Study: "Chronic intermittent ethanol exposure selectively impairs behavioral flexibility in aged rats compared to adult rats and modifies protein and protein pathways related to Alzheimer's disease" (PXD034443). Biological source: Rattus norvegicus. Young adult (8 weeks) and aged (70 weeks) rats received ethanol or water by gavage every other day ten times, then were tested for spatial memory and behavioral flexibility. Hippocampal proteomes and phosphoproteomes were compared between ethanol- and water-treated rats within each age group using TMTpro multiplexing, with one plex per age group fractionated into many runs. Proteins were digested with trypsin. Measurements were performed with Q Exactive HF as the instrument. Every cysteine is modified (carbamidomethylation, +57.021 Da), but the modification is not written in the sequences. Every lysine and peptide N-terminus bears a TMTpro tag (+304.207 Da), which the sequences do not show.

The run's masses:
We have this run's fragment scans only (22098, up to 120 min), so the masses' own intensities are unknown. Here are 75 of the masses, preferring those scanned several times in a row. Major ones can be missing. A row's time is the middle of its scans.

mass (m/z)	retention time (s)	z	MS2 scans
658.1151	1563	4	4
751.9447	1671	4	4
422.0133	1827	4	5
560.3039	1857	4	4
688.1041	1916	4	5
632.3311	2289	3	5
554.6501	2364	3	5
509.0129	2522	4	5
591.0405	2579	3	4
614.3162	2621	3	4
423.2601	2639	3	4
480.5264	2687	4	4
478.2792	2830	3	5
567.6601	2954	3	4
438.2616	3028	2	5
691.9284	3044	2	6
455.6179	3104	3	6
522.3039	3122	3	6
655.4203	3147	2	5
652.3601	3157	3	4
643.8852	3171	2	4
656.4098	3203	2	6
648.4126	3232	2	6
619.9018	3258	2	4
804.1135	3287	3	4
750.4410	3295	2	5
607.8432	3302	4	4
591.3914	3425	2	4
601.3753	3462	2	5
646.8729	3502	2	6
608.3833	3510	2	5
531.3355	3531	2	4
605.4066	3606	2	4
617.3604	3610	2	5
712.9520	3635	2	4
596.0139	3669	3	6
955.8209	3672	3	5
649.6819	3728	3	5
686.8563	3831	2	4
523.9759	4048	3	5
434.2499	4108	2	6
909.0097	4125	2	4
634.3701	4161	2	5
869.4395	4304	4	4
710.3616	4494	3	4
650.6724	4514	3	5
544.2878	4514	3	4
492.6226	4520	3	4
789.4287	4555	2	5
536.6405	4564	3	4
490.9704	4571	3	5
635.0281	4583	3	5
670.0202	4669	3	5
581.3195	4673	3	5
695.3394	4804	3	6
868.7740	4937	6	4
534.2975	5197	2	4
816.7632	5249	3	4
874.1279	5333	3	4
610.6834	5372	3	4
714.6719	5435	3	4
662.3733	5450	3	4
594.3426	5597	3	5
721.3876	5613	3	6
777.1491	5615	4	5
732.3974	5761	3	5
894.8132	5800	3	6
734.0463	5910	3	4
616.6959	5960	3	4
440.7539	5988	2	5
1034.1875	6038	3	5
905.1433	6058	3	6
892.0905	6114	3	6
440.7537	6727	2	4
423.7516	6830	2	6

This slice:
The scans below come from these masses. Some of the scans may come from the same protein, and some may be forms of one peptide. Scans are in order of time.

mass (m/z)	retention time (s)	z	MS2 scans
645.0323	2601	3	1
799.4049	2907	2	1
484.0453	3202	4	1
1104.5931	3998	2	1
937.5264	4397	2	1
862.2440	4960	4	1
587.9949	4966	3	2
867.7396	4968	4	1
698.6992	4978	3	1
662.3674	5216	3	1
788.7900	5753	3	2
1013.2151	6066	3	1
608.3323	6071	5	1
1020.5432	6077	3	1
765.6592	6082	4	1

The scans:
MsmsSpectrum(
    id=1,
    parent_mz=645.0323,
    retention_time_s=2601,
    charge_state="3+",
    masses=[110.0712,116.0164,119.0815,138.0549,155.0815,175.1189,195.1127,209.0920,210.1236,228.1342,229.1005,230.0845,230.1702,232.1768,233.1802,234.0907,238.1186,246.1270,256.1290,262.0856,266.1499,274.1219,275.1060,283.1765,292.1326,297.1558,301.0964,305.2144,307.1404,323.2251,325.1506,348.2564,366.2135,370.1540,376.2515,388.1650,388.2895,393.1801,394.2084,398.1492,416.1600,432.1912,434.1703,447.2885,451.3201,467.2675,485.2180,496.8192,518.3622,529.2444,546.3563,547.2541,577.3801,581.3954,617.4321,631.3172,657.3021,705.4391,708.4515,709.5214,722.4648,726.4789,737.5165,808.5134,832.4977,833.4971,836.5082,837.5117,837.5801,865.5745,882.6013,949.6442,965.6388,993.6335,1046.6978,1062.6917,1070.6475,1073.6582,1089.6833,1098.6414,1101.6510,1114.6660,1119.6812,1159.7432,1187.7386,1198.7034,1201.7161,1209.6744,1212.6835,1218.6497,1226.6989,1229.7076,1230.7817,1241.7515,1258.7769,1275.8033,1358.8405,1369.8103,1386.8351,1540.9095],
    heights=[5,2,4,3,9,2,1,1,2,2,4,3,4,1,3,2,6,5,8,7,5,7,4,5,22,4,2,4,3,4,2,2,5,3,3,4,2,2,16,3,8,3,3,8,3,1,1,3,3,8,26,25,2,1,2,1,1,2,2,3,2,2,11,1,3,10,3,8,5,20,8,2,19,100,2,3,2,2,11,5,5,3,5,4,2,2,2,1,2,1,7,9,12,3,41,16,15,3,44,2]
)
First choice: KQQPPAQPGTCI
Match confidence: high
Explained peaks:
292.1326	y2+
393.1801	y3+
547.2541	y5+
737.5165	b1+
865.5745	b2+
993.6335	b3+
1187.7386	b5+
1258.7769	b6+
1386.8351	b7+
1540.9095	b9+
274.1219	y2-H2O+
432.1912	y4-H2O+
529.2444	y5-H2O+
657.3021	y6-H2O+
1073.6582	b4-NH3+
1241.7515	b6-NH3+
1369.8103	b7-NH3+
709.5214	a1+
837.5801	a2+
965.6388	a3+
1159.7432	a5+
1230.7817	a6+
1358.8405	a7+
155.0815	internal PG
195.1127	internal PP
234.0907	internal TC-CO
238.1186	internal PGT-H2O
256.1290	internal PGT
262.0856	internal TC
266.1499	internal PPA
297.1558	internal PAQ
394.2084	internal QPPA
416.1600	internal PGTC
305.2144	whole tag

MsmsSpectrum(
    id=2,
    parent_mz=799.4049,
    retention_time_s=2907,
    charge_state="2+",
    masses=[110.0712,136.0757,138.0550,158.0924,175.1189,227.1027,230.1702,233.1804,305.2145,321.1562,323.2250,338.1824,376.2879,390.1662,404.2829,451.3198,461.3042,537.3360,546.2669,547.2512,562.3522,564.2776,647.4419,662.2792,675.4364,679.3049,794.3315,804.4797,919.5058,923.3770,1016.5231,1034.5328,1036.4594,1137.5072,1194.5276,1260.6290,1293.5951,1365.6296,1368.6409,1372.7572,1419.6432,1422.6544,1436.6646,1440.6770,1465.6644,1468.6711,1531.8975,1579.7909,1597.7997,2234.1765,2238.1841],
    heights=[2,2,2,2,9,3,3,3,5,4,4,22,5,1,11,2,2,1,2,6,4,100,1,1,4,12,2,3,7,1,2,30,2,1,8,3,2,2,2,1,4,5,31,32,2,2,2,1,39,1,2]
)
First choice: VGTIEDDPEYR
Match confidence: high
Explained peaks:
175.1189	y1+
338.1824	y2+
564.2776	y4+
679.3049	y5+
794.3315	y6+
923.3770	y7+
1036.4594	y8+
1137.5072	y9+
1194.5276	y10+
404.2829	b1+
461.3042	b2+
562.3522	b3+
675.4364	b4+
804.4797	b5+
919.5058	b6+
1034.5328	b7+
1260.6290	b9+
158.0924	y1-NH3+
321.1562	y2-NH3+
546.2669	y4-H2O+
547.2512	y4-NH3+
662.2792	y5-NH3+
1016.5231	b7-H2O+
376.2879	a1+
647.4419	a4+
1597.7997	prec+
227.1027	internal PE
390.1662	internal PEY
136.0757	Y immonium
305.2145	whole tag

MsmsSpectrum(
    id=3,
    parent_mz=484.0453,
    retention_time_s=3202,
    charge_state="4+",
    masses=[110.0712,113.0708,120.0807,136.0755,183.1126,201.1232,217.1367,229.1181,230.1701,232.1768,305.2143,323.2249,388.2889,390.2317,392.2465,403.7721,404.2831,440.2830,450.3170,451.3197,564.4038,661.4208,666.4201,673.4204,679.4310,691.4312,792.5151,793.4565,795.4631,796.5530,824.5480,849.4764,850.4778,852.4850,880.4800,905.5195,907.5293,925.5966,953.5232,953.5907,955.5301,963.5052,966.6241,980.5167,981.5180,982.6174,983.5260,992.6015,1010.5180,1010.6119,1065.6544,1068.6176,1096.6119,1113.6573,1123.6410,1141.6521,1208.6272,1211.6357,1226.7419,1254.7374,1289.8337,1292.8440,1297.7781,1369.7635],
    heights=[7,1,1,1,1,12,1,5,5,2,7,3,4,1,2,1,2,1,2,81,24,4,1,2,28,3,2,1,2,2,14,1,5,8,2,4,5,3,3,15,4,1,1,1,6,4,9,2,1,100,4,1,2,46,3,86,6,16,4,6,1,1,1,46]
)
First choice: SKEGMIDIK
Match confidence: high
Explained peaks:
451.3197	y1+
564.4038	y2+
679.4310	y3+
792.5151	y4+
392.2465	b1+
824.5480	b2+
953.5907	b3+
1010.6119	b4+
1141.6521	b5+
1254.7374	b6+
1369.7635	b7+
661.4208	y3-H2O+
403.7721	b2-H2O++
992.6015	b4-H2O+
1123.6410	b5-H2O+
796.5530	a2+
925.5966	a3+
982.6174	a4+
1113.6573	a5+
1226.7419	a6+
201.1232	internal ID-CO
229.1181	internal ID
305.2143	whole tag

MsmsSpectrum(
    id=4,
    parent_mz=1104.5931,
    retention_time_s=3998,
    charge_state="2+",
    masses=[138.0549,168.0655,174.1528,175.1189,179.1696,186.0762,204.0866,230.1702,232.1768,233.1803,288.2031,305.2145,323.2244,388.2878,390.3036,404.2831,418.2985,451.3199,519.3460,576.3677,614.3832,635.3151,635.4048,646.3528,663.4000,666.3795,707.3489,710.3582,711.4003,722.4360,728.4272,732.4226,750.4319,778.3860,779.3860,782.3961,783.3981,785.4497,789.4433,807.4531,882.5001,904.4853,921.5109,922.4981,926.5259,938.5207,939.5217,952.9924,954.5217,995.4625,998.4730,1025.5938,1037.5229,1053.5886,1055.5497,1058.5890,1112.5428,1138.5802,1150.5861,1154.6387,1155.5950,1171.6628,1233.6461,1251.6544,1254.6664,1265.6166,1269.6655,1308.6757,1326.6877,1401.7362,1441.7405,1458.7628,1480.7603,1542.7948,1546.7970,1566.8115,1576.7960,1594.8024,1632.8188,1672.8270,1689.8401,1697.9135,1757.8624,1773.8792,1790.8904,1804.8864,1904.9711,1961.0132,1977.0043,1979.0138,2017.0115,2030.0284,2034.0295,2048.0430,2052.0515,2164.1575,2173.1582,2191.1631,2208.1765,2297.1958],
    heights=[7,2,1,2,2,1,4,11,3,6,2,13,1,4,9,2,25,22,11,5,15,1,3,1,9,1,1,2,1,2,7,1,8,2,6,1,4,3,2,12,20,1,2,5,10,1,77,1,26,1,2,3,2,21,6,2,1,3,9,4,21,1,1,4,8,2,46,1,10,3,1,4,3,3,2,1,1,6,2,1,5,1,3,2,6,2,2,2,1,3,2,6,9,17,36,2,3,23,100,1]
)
First choice: LTGSSGFVTDGPGNYK
Match confidence: high
Explained peaks:
451.3199	y1+
614.3832	y2+
728.4272	y3+
785.4497	y4+
882.5001	y5+
939.5217	y6+
1155.5950	y8+
1254.6664	y9+
1401.7362	y10+
1458.7628	y11+
1632.8188	y13+
1689.8401	y14+
1790.8904	y15+
418.2985	b1+
519.3460	b2+
576.3677	b3+
663.4000	b4+
750.4319	b5+
807.4531	b6+
954.5217	b7+
1053.5886	b8+
1154.6387	b9+
1269.6655	b10+
1326.6877	b11+
1480.7603	b13+
1594.8024	b14+
1757.8624	b15+
711.4003	y3-NH3+
922.4981	y6-NH3+
1037.5229	y7-NH3+
1138.5802	y8-NH3+
1441.7405	y11-NH3+
1672.8270	y14-NH3+
732.4226	b5-H2O+
789.4433	b6-H2O+
1251.6544	b10-H2O+
1308.6757	b11-H2O+
1576.7960	b14-H2O+
390.3036	a1+
635.4048	a4+
722.4360	a5+
926.5259	a7+
1025.5938	a8+
1566.8115	a14+
2208.1765	prec+
305.2145	whole tag

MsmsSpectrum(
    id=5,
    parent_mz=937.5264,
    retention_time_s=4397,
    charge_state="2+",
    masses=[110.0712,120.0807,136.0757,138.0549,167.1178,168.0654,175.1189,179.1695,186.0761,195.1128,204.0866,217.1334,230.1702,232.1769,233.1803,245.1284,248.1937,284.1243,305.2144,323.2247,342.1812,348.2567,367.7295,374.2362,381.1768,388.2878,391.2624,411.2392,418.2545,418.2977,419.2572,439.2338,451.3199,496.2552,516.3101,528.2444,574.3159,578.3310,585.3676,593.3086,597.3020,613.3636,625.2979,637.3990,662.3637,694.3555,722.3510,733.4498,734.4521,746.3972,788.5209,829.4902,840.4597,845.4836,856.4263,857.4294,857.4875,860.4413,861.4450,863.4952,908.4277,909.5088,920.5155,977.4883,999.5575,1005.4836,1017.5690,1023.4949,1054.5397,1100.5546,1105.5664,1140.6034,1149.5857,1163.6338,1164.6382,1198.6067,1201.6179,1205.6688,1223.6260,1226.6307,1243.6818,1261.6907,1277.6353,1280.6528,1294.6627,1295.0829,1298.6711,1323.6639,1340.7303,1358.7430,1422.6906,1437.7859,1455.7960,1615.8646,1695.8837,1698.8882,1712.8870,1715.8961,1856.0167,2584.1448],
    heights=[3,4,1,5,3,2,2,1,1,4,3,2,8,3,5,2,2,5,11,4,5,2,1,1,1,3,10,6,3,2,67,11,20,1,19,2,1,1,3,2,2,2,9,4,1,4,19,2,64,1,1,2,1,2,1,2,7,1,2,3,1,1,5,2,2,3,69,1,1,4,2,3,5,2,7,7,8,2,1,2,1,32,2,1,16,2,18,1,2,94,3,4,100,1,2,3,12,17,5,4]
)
First choice: NPPPFPGEPWK
Match confidence: high
Explained peaks:
451.3199	y1+
637.3990	y2+
734.4521	y3+
863.4952	y4+
920.5155	y5+
1017.5690	y6+
1164.6382	y7+
1261.6907	y8+
1358.7430	y9+
1455.7960	y10+
419.2572	b1+
516.3101	b2+
613.3636	b3+
857.4875	b5+
1140.6034	b8+
845.4836	y4-H2O+
999.5575	y6-H2O+
1243.6818	y8-H2O+
1340.7303	y9-H2O+
1437.7859	y10-H2O+
840.4597	b5-NH3+
391.2624	a1+
585.3676	a3+
829.4902	a5+
167.1178	internal PP-CO
195.1128	internal PP
217.1334	internal PF-CO
245.1284	internal PF
284.1243	internal PGE
342.1812	internal PPF
381.1768	internal PGEP
439.2338	internal PPPF
496.2552	internal PPFPG
528.2444	internal PFPGE
593.3086	internal PPPFPG
625.2979	internal PPFPGE
120.0807	F immonium
305.2144	whole tag

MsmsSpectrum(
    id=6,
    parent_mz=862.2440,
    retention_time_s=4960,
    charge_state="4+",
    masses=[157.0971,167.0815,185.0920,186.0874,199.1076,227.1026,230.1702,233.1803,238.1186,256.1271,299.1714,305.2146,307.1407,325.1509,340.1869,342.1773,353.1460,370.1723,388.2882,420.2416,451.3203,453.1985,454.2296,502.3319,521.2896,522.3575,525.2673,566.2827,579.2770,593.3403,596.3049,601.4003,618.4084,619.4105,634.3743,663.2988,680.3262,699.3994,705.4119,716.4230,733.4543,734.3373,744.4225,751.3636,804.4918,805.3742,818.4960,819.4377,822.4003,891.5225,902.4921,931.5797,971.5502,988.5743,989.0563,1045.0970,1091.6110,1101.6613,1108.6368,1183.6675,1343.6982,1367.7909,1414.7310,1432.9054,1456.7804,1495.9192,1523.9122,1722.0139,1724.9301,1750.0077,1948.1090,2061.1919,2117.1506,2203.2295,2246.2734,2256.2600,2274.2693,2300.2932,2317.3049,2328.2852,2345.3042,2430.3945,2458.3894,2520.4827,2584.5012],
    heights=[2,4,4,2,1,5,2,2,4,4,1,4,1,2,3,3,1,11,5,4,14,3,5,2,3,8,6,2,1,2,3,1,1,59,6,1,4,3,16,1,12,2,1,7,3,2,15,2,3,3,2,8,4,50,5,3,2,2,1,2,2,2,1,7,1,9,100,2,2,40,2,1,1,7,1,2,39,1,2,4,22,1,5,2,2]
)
First choice: DTIALLCKPEPELNAAIPSANPAK
Match confidence: high
Explained peaks:
451.3203	y1+
522.3575	y2+
619.4105	y3+
733.4543	y4+
804.4918	y5+
891.5225	y6+
988.5743	y7+
1101.6613	y8+
420.2416	b1+
521.2896	b2+
634.3743	b3+
705.4119	b4+
818.4960	b5+
931.5797	b6+
1091.6110	b7+
1523.9122	b8+
1750.0077	b10+
1045.0970	b13++
2203.2295	b14+
2274.2693	b15+
2345.3042	b16+
2458.3894	b17+
601.4003	y3-H2O+
716.4230	y4-NH3+
971.5502	y7-NH3+
2256.2600	b15-H2O+
2328.2852	b16-NH3+
1495.9192	a8+
1722.0139	a10+
2246.2734	a15+
2317.3049	a16+
2430.3945	a17+
157.0971	internal PS-CO
167.0815	internal PS-H2O
185.0920	internal PS
186.0874	internal NA
199.1076	internal PE-CO
227.1026	internal PE
238.1186	internal PSA-H2O
256.1271	internal PSA
299.1714	internal LNA
340.1869	internal PEL
370.1723	internal PSAN
453.1985	internal PEPE
454.2296	internal PELN
525.2673	internal PELNA
566.2827	internal PEPEL
593.3403	internal CK
596.3049	internal PELNAA
680.3262	internal PEPELN
819.4377	internal CKPE
305.2146	whole tag

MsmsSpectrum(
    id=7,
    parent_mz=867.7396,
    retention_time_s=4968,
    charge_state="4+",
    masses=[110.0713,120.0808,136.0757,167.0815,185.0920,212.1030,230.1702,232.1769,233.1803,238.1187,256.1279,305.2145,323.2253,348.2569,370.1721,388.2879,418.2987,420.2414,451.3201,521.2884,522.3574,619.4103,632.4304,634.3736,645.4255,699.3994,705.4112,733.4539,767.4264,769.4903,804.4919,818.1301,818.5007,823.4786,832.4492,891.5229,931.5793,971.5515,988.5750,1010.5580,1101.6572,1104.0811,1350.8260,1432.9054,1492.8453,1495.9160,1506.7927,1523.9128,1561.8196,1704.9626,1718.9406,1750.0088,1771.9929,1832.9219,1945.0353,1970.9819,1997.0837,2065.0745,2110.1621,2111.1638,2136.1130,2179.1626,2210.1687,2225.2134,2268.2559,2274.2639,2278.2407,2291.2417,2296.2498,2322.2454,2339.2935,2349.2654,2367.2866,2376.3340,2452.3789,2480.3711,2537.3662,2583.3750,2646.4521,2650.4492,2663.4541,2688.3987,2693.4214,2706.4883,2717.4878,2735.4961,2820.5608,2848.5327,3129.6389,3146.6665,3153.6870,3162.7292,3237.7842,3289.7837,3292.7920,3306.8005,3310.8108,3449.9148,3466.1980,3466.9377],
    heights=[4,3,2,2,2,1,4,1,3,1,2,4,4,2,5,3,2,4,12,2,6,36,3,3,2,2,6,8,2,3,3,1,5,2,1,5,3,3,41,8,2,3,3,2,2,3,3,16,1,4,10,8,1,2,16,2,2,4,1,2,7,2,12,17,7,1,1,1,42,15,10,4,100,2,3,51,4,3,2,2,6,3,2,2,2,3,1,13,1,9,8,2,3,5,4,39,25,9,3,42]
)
Against scan 6, the neutral mass is about 21.98 Da heavier. Recurring here: that scan's y1+, y2+, y3+, y4+, y5+, y6+, y7+ and y8+. Moved by the same mass: that scan's b14+ to 2225.2134, b15+ to 2296.2498, b16+ to 2367.2866, b17+ to 2480.3711.
First choice: DTIALLCKPEPELNAAIPSANPAK, carrying a sodium ion in place of a proton (+21.982 Da) at an undetermined site
Match confidence: fairly high
Explained peaks:
451.3201	y1+
522.3574	y2+
619.4103	y3+
733.4539	y4+
804.4919	y5+
891.5229	y6+
988.5750	y7+
1101.6572	y8+
1718.9406	y14+
1945.0353	y16+
2537.3662	y18+
2650.4492	y19+
420.2414	b1+
521.2884	b2+
634.3736	b3+
705.4112	b4+
818.5007	b5+
931.5793	b6+
1523.9128	b8+
1750.0088	b10+
2111.1638	b13+
2225.2134	b14+
2296.2498	b15+
2367.2866	b16+
2480.3711	b17+
2735.4961	b20+
971.5515	y7-NH3+
2278.2407	b15-H2O+
2349.2654	b16-H2O+
2646.4521	b19-H2O+
2717.4878	b20-H2O+
1495.9160	a8+
2268.2559	a15+
2339.2935	a16+
2452.3789	a17+
167.0815	internal PS-H2O
185.0920	internal PS
212.1030	internal NP
238.1187	internal PSA-H2O
256.1279	internal PSA
370.1721	internal PSAN
305.2145	whole tag

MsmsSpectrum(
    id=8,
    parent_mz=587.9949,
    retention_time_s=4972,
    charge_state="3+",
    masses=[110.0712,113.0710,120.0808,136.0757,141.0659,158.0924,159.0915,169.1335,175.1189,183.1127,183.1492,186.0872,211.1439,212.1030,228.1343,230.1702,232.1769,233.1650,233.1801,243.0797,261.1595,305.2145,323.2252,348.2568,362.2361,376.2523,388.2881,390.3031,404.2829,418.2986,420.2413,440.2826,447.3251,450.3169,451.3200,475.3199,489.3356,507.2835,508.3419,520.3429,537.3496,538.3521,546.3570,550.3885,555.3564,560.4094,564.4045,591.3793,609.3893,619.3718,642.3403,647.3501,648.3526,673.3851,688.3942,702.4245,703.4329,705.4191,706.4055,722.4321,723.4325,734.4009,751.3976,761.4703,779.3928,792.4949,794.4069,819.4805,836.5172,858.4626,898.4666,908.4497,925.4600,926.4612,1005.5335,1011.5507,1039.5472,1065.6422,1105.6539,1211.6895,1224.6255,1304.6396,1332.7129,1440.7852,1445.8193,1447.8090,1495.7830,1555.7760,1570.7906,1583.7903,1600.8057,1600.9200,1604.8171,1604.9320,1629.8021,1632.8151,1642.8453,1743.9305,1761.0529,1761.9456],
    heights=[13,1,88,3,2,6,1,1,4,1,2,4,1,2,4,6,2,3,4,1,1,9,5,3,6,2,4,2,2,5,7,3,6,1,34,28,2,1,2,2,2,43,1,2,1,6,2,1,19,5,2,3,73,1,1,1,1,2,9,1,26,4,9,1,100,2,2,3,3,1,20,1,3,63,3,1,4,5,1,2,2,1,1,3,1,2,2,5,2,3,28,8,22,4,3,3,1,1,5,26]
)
First choice: DLDMFINASK
Match confidence: high
Explained peaks:
451.3200	y1+
538.3521	y2+
609.3893	y3+
723.4325	y4+
836.5172	y5+
420.2413	b1+
648.3526	b3+
779.3928	b4+
926.4612	b5+
1039.5472	b6+
1224.6255	b8+
520.3429	y2-H2O+
591.3793	y3-H2O+
705.4191	y4-H2O+
706.4055	y4-NH3+
908.4497	b5-H2O+
751.3976	a4+
898.4666	a5+
1011.5507	a6+
158.0924	internal NA-CO
186.0872	internal NA
228.1343	internal IN
233.1650	internal FI-CO
261.1595	internal FI
120.0808	F immonium
305.2145	whole tag

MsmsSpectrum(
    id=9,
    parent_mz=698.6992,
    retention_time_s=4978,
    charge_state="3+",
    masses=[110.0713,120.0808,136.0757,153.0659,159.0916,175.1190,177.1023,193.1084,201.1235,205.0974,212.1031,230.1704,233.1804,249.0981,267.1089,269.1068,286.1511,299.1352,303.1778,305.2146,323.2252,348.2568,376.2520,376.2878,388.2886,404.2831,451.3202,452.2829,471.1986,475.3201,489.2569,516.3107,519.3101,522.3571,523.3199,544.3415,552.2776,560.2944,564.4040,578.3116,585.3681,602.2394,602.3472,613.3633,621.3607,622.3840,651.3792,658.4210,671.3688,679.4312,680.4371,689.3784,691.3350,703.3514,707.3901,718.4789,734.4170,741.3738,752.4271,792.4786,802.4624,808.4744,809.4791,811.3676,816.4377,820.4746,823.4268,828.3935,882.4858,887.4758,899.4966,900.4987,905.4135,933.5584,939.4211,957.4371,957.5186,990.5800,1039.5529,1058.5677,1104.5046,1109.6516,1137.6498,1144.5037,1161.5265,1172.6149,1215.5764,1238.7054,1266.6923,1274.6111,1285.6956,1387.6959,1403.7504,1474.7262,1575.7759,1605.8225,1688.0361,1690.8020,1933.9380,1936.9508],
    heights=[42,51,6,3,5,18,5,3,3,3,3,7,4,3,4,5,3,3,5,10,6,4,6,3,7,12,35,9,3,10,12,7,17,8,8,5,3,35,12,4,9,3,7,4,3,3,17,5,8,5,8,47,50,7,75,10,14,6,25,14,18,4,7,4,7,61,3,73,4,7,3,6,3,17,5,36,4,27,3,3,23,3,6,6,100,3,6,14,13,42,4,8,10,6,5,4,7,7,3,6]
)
First choice: VDTSLLGFEHMAWQR
Match confidence: high
Explained peaks:
175.1190	y1+
303.1778	y2+
489.2569	y3+
560.2944	y4+
691.3350	y5+
828.3935	y6+
957.4371	y7+
1104.5046	y8+
1161.5265	y9+
1274.6111	y10+
1387.6959	y11+
1474.7262	y12+
1575.7759	y13+
1690.8020	y14+
404.2831	b1+
519.3101	b2+
707.3901	b4+
820.4746	b5+
933.5584	b6+
990.5800	b7+
1137.6498	b8+
1266.6923	b9+
1403.7504	b10+
1605.8225	b12+
286.1511	y2-NH3+
811.3676	y6-NH3+
939.4211	y7-H2O+
1144.5037	y9-NH3+
602.3472	b3-H2O+
689.3784	b4-H2O+
802.4624	b5-H2O+
376.2878	a1+
792.4786	a5+
1109.6516	a8+
177.1023	internal GF-CO
201.1235	internal SL
205.0974	internal GF
249.0981	internal EH-H2O
267.1089	internal EH
269.1068	internal HM
471.1986	internal GFEH
110.0713	H immonium
120.0808	F immonium
159.0916	W immonium
305.2146	whole tag

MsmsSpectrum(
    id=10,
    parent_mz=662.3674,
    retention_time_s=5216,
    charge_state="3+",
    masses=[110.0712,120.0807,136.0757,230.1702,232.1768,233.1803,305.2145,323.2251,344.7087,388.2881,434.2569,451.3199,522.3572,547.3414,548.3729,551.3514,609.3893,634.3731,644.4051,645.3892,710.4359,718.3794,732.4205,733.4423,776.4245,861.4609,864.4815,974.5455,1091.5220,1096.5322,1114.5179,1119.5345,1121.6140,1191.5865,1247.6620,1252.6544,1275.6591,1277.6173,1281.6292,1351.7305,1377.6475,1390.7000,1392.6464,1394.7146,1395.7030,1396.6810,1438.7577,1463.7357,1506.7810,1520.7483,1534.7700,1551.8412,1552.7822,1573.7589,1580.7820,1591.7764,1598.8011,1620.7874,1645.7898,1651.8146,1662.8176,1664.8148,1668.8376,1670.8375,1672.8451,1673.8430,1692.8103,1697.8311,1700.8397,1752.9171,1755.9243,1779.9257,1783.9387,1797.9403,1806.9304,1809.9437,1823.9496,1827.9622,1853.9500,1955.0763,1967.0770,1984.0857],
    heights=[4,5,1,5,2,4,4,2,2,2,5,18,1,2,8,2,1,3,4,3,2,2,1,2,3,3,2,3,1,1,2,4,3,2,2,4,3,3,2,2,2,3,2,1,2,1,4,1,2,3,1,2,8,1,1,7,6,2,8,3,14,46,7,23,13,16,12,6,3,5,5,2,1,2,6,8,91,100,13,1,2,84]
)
First choice: ELSVMFIETSAK and a sodium ion in place of a proton (+21.982 Da), position not fixed by the fragments
Match confidence: low
Explained peaks:
451.3199	y1+
522.3572	y2+
609.3893	y3+
710.4359	y4+
861.4609	y5+
974.5455	y6+
1121.6140	y7+
1252.6544	y8+
1351.7305	y9+
1438.7577	y10+
1551.8412	y11+
776.4245	y11++
434.2569	b1+
547.3414	b2+
634.3731	b3+
733.4423	b4+
864.4815	b5+
1275.6591	b8+
1463.7357	b10+
1534.7700	b11+
1247.6620	a8+
1506.7810	a11+
120.0807	F immonium
305.2145	whole tag

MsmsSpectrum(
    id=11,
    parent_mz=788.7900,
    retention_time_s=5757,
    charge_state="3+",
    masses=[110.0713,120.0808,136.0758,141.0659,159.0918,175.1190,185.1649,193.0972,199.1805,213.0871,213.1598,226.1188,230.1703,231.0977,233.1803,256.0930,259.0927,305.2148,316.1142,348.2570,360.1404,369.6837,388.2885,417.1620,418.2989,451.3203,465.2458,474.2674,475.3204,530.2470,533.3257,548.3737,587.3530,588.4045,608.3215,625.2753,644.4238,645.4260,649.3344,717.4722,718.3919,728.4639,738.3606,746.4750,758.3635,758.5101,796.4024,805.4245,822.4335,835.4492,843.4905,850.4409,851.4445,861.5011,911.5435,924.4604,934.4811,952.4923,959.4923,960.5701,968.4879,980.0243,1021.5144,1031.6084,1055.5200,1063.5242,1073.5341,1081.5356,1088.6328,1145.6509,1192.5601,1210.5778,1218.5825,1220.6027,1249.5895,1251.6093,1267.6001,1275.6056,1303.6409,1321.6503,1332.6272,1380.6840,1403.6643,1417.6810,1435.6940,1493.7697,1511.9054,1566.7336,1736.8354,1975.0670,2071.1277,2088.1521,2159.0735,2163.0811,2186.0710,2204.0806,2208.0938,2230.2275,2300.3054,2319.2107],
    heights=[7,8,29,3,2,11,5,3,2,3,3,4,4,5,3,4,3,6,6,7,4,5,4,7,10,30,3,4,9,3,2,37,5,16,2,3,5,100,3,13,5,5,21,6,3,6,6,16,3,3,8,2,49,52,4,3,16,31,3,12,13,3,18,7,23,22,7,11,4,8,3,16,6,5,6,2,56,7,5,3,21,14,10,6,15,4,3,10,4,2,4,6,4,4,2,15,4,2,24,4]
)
First choice: CCILTEEGLLLIPPK
Match confidence: high
Explained peaks:
451.3203	y1+
548.3737	y2+
645.4260	y3+
758.5101	y4+
465.2458	b1+
625.2753	b2+
738.3606	b3+
851.4445	b4+
952.4923	b5+
1081.5356	b6+
1210.5778	b7+
1267.6001	b8+
1380.6840	b9+
1493.7697	b10+
934.4811	b5-H2O+
1063.5242	b6-H2O+
1192.5601	b7-H2O+
1249.5895	b8-H2O+
213.0871	internal TE-H2O
231.0977	internal TE
259.0927	internal EE
316.1142	internal EEG
360.1404	internal TEE
417.1620	internal TEEG
305.2148	whole tag

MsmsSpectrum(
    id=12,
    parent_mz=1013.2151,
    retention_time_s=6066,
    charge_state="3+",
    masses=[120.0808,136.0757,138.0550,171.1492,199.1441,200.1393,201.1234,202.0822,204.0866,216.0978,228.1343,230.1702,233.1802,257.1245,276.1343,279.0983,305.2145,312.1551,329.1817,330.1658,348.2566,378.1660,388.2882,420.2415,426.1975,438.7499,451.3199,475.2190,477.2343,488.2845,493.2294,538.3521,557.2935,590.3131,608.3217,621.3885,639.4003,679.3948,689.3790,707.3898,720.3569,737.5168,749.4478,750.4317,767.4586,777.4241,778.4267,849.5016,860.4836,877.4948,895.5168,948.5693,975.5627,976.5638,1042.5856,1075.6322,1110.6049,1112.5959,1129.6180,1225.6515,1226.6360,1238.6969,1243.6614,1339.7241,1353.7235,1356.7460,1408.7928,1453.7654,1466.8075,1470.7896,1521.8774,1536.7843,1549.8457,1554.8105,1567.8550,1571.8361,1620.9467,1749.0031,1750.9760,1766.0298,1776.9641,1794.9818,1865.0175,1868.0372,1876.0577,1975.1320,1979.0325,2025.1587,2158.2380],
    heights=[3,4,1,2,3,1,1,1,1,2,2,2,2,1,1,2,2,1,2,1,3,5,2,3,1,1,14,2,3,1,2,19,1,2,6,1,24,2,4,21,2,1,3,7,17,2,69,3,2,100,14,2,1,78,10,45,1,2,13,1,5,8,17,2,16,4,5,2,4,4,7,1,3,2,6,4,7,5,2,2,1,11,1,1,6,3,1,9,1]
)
First choice: DSTVAVVVYDITNLNSFQQTSK
Match confidence: high
Explained peaks:
451.3199	y1+
538.3521	y2+
639.4003	y3+
767.4586	y4+
895.5168	y5+
1042.5856	y6+
1129.6180	y7+
1243.6614	y8+
1356.7460	y9+
1470.7896	y10+
1571.8361	y11+
420.2415	b1+
608.3217	b3+
707.3898	b4+
778.4267	b5+
877.4948	b6+
976.5638	b7+
1075.6322	b8+
1238.6969	b9+
1353.7235	b10+
1466.8075	b11+
1567.8550	b12+
1794.9818	b14+
621.3885	y3-H2O+
749.4478	y4-H2O+
750.4317	y4-NH3+
1112.5959	y7-NH3+
1225.6515	y8-H2O+
1226.6360	y8-NH3+
1339.7241	y9-NH3+
1453.7654	y10-NH3+
1554.8105	y11-NH3+
590.3131	b3-H2O+
689.3790	b4-H2O+
1549.8457	b12-H2O+
1776.9641	b14-H2O+
1979.0325	b16-NH3+
679.3948	a4+
849.5016	a6+
948.5693	a7+
171.1492	internal VV-CO
199.1441	internal VV
200.1393	internal NL-CO
201.1234	internal TV
202.0822	internal NS
216.0978	internal TN
228.1343	internal NL
257.1245	internal QQ
276.1343	internal FQ
279.0983	internal YD
312.1551	internal DIT-H2O
329.1817	internal ITN
330.1658	internal DIT
378.1660	internal VYD
477.2343	internal VVYD
493.2294	internal YDIT
120.0808	F immonium
136.0757	Y immonium
305.2145	whole tag

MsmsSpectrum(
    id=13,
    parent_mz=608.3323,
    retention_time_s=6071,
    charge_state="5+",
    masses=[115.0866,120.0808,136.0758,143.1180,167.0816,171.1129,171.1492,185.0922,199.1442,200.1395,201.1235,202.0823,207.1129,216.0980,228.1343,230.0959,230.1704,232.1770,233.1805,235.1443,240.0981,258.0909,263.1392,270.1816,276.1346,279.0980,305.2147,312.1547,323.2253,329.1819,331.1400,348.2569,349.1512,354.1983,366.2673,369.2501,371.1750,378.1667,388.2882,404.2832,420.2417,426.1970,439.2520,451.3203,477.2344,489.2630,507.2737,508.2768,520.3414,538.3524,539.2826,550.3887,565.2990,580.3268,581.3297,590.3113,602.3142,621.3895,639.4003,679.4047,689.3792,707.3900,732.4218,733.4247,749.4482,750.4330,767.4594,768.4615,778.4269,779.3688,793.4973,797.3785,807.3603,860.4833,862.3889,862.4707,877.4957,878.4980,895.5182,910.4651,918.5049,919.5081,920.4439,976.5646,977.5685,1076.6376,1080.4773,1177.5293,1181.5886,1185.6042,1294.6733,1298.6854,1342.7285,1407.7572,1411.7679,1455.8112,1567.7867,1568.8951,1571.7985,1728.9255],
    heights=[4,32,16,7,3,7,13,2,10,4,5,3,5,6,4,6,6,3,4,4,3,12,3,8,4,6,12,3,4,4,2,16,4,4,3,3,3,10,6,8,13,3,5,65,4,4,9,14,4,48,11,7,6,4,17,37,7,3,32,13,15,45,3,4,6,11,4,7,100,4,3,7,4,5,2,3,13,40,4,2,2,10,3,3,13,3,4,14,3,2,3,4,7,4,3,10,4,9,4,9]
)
The same neutral mass as scan 12, in a different charge state and at about the same time. Shared peaks include that scan's b5+, b6+, b7+, y1+, y2+, y3+, y4+ and y5+.
First choice: DSTVAVVVYDITNLNSFQQTSK
Match confidence: high
Explained peaks:
451.3203	y1+
538.3524	y2+
639.4003	y3+
767.4594	y4+
895.5182	y5+
420.2417	b1+
507.2737	b2+
707.3900	b4+
778.4269	b5+
877.4957	b6+
976.5646	b7+
520.3414	y2-H2O+
621.3895	y3-H2O+
749.4482	y4-H2O+
750.4330	y4-NH3+
878.4980	y5-NH3+
489.2630	b2-H2O+
590.3113	b3-H2O+
689.3792	b4-H2O+
580.3268	a3+
143.1180	internal VA-CO
171.1129	internal VA
171.1492	internal VV-CO
199.1442	internal VV
200.1395	internal NL-CO
201.1235	internal TV
202.0823	internal NS
216.0980	internal TN
228.1343	internal NL
235.1443	internal VY-CO
263.1392	internal VY
270.1816	internal VAV
276.1346	internal FQ
279.0980	internal YD
329.1819	internal ITN
331.1400	internal NSF-H2O
349.1512	internal NSF
369.2501	internal VAVV
378.1667	internal VYD
477.2344	internal VVYD
120.0808	F immonium
136.0758	Y immonium
305.2147	whole tag

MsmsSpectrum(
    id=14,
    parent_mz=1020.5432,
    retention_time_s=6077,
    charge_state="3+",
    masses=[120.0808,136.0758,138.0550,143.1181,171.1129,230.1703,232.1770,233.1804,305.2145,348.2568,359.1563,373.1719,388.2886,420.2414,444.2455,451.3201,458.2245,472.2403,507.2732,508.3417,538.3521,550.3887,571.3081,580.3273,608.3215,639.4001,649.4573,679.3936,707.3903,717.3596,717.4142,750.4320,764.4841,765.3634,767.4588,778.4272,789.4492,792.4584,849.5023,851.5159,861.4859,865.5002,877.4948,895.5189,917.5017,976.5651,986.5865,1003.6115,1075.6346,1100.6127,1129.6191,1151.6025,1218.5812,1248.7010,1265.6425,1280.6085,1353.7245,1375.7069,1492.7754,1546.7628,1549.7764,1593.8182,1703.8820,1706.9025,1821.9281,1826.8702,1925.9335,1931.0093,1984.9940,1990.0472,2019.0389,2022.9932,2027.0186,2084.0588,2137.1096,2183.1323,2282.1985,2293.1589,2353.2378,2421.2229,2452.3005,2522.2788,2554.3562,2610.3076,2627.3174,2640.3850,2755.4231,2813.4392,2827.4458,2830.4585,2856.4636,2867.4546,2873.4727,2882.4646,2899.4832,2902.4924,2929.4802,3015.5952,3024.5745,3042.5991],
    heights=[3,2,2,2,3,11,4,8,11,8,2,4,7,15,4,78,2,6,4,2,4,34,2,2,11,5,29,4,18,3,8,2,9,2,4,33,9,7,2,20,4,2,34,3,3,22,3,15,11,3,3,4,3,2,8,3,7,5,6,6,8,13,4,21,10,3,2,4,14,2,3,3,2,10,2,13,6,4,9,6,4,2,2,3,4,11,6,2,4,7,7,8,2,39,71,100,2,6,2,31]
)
First choice: unidentified

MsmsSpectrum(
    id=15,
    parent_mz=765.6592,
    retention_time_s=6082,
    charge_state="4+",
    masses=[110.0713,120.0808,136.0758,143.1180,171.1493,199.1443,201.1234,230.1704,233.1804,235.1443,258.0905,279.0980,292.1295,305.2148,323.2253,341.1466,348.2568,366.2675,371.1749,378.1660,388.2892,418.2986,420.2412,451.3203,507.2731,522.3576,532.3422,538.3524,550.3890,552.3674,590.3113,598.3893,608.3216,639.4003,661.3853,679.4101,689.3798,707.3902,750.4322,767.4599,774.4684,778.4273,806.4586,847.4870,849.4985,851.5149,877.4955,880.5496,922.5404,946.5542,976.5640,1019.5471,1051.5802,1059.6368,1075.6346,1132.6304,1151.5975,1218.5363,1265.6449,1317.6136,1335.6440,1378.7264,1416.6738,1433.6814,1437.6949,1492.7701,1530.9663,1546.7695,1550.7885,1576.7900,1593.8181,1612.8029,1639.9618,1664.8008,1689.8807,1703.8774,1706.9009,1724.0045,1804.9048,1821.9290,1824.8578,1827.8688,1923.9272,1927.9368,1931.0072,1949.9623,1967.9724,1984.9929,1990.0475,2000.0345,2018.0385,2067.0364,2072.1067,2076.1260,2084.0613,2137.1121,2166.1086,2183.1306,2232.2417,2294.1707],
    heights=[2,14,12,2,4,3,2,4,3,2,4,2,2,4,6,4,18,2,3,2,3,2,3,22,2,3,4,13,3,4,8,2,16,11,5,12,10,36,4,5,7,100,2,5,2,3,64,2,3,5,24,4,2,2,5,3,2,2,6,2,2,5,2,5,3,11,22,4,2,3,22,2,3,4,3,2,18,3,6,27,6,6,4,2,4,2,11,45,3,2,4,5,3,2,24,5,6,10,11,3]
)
First choice: unassigned

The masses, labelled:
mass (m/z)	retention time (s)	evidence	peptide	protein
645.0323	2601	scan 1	KQQPPAQPGTCI	Atrn
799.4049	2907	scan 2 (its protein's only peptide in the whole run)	VGTIEDDPEYR	Upf3b (rests on one peptide)
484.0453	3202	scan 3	SKEGMIDIK	Rab6b
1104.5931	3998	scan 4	LTGSSGFVTDGPGNYK	Atrn
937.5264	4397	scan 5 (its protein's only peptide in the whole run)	NPPPFPGEPWK	Hspb8 (rests on one peptide)
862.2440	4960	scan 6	DTIALLCKPEPELNAAIPSANPAK	Pdcd6ip
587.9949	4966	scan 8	DLDMFINASK	Atrn
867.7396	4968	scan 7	DTIALLCKPEPELNAAIPSANPAK with a sodium ion in place of a proton (+21.982 Da); the site is not settled	Pdcd6ip
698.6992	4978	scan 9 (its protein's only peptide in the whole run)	VDTSLLGFEHMAWQR	Ankrd13d (rests on one peptide)
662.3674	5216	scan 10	ELSVMFIETSAK plus a sodium ion in place of a proton (+21.982 Da), site not determined (only a guess)	Rab6b, if the peptide is right
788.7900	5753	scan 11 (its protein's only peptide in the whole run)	CCILTEEGLLLIPPK	Phlda1 (rests on one peptide)
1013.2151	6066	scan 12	DSTVAVVVYDITNLNSFQQTSK	Rab6b
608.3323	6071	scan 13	DSTVAVVVYDITNLNSFQQTSK	Rab6b
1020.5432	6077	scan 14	not assigned	-
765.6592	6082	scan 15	not assigned	-

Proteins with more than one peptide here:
- Scans 1, 4 and 8: 3 peptides of Attractin (Atrn, Q99J86). These scans cover residues 141-156, 1195-1204 and 1421-1432 of its 1432 residues.
- Scans 3, 12 and 13: 2 peptides of Ras-related protein Rab-6B (Rab6b, A0A0G2JT78). These scans cover residues 85-106 and 184-192 of its 208 residues. Scan 10 may belong here too.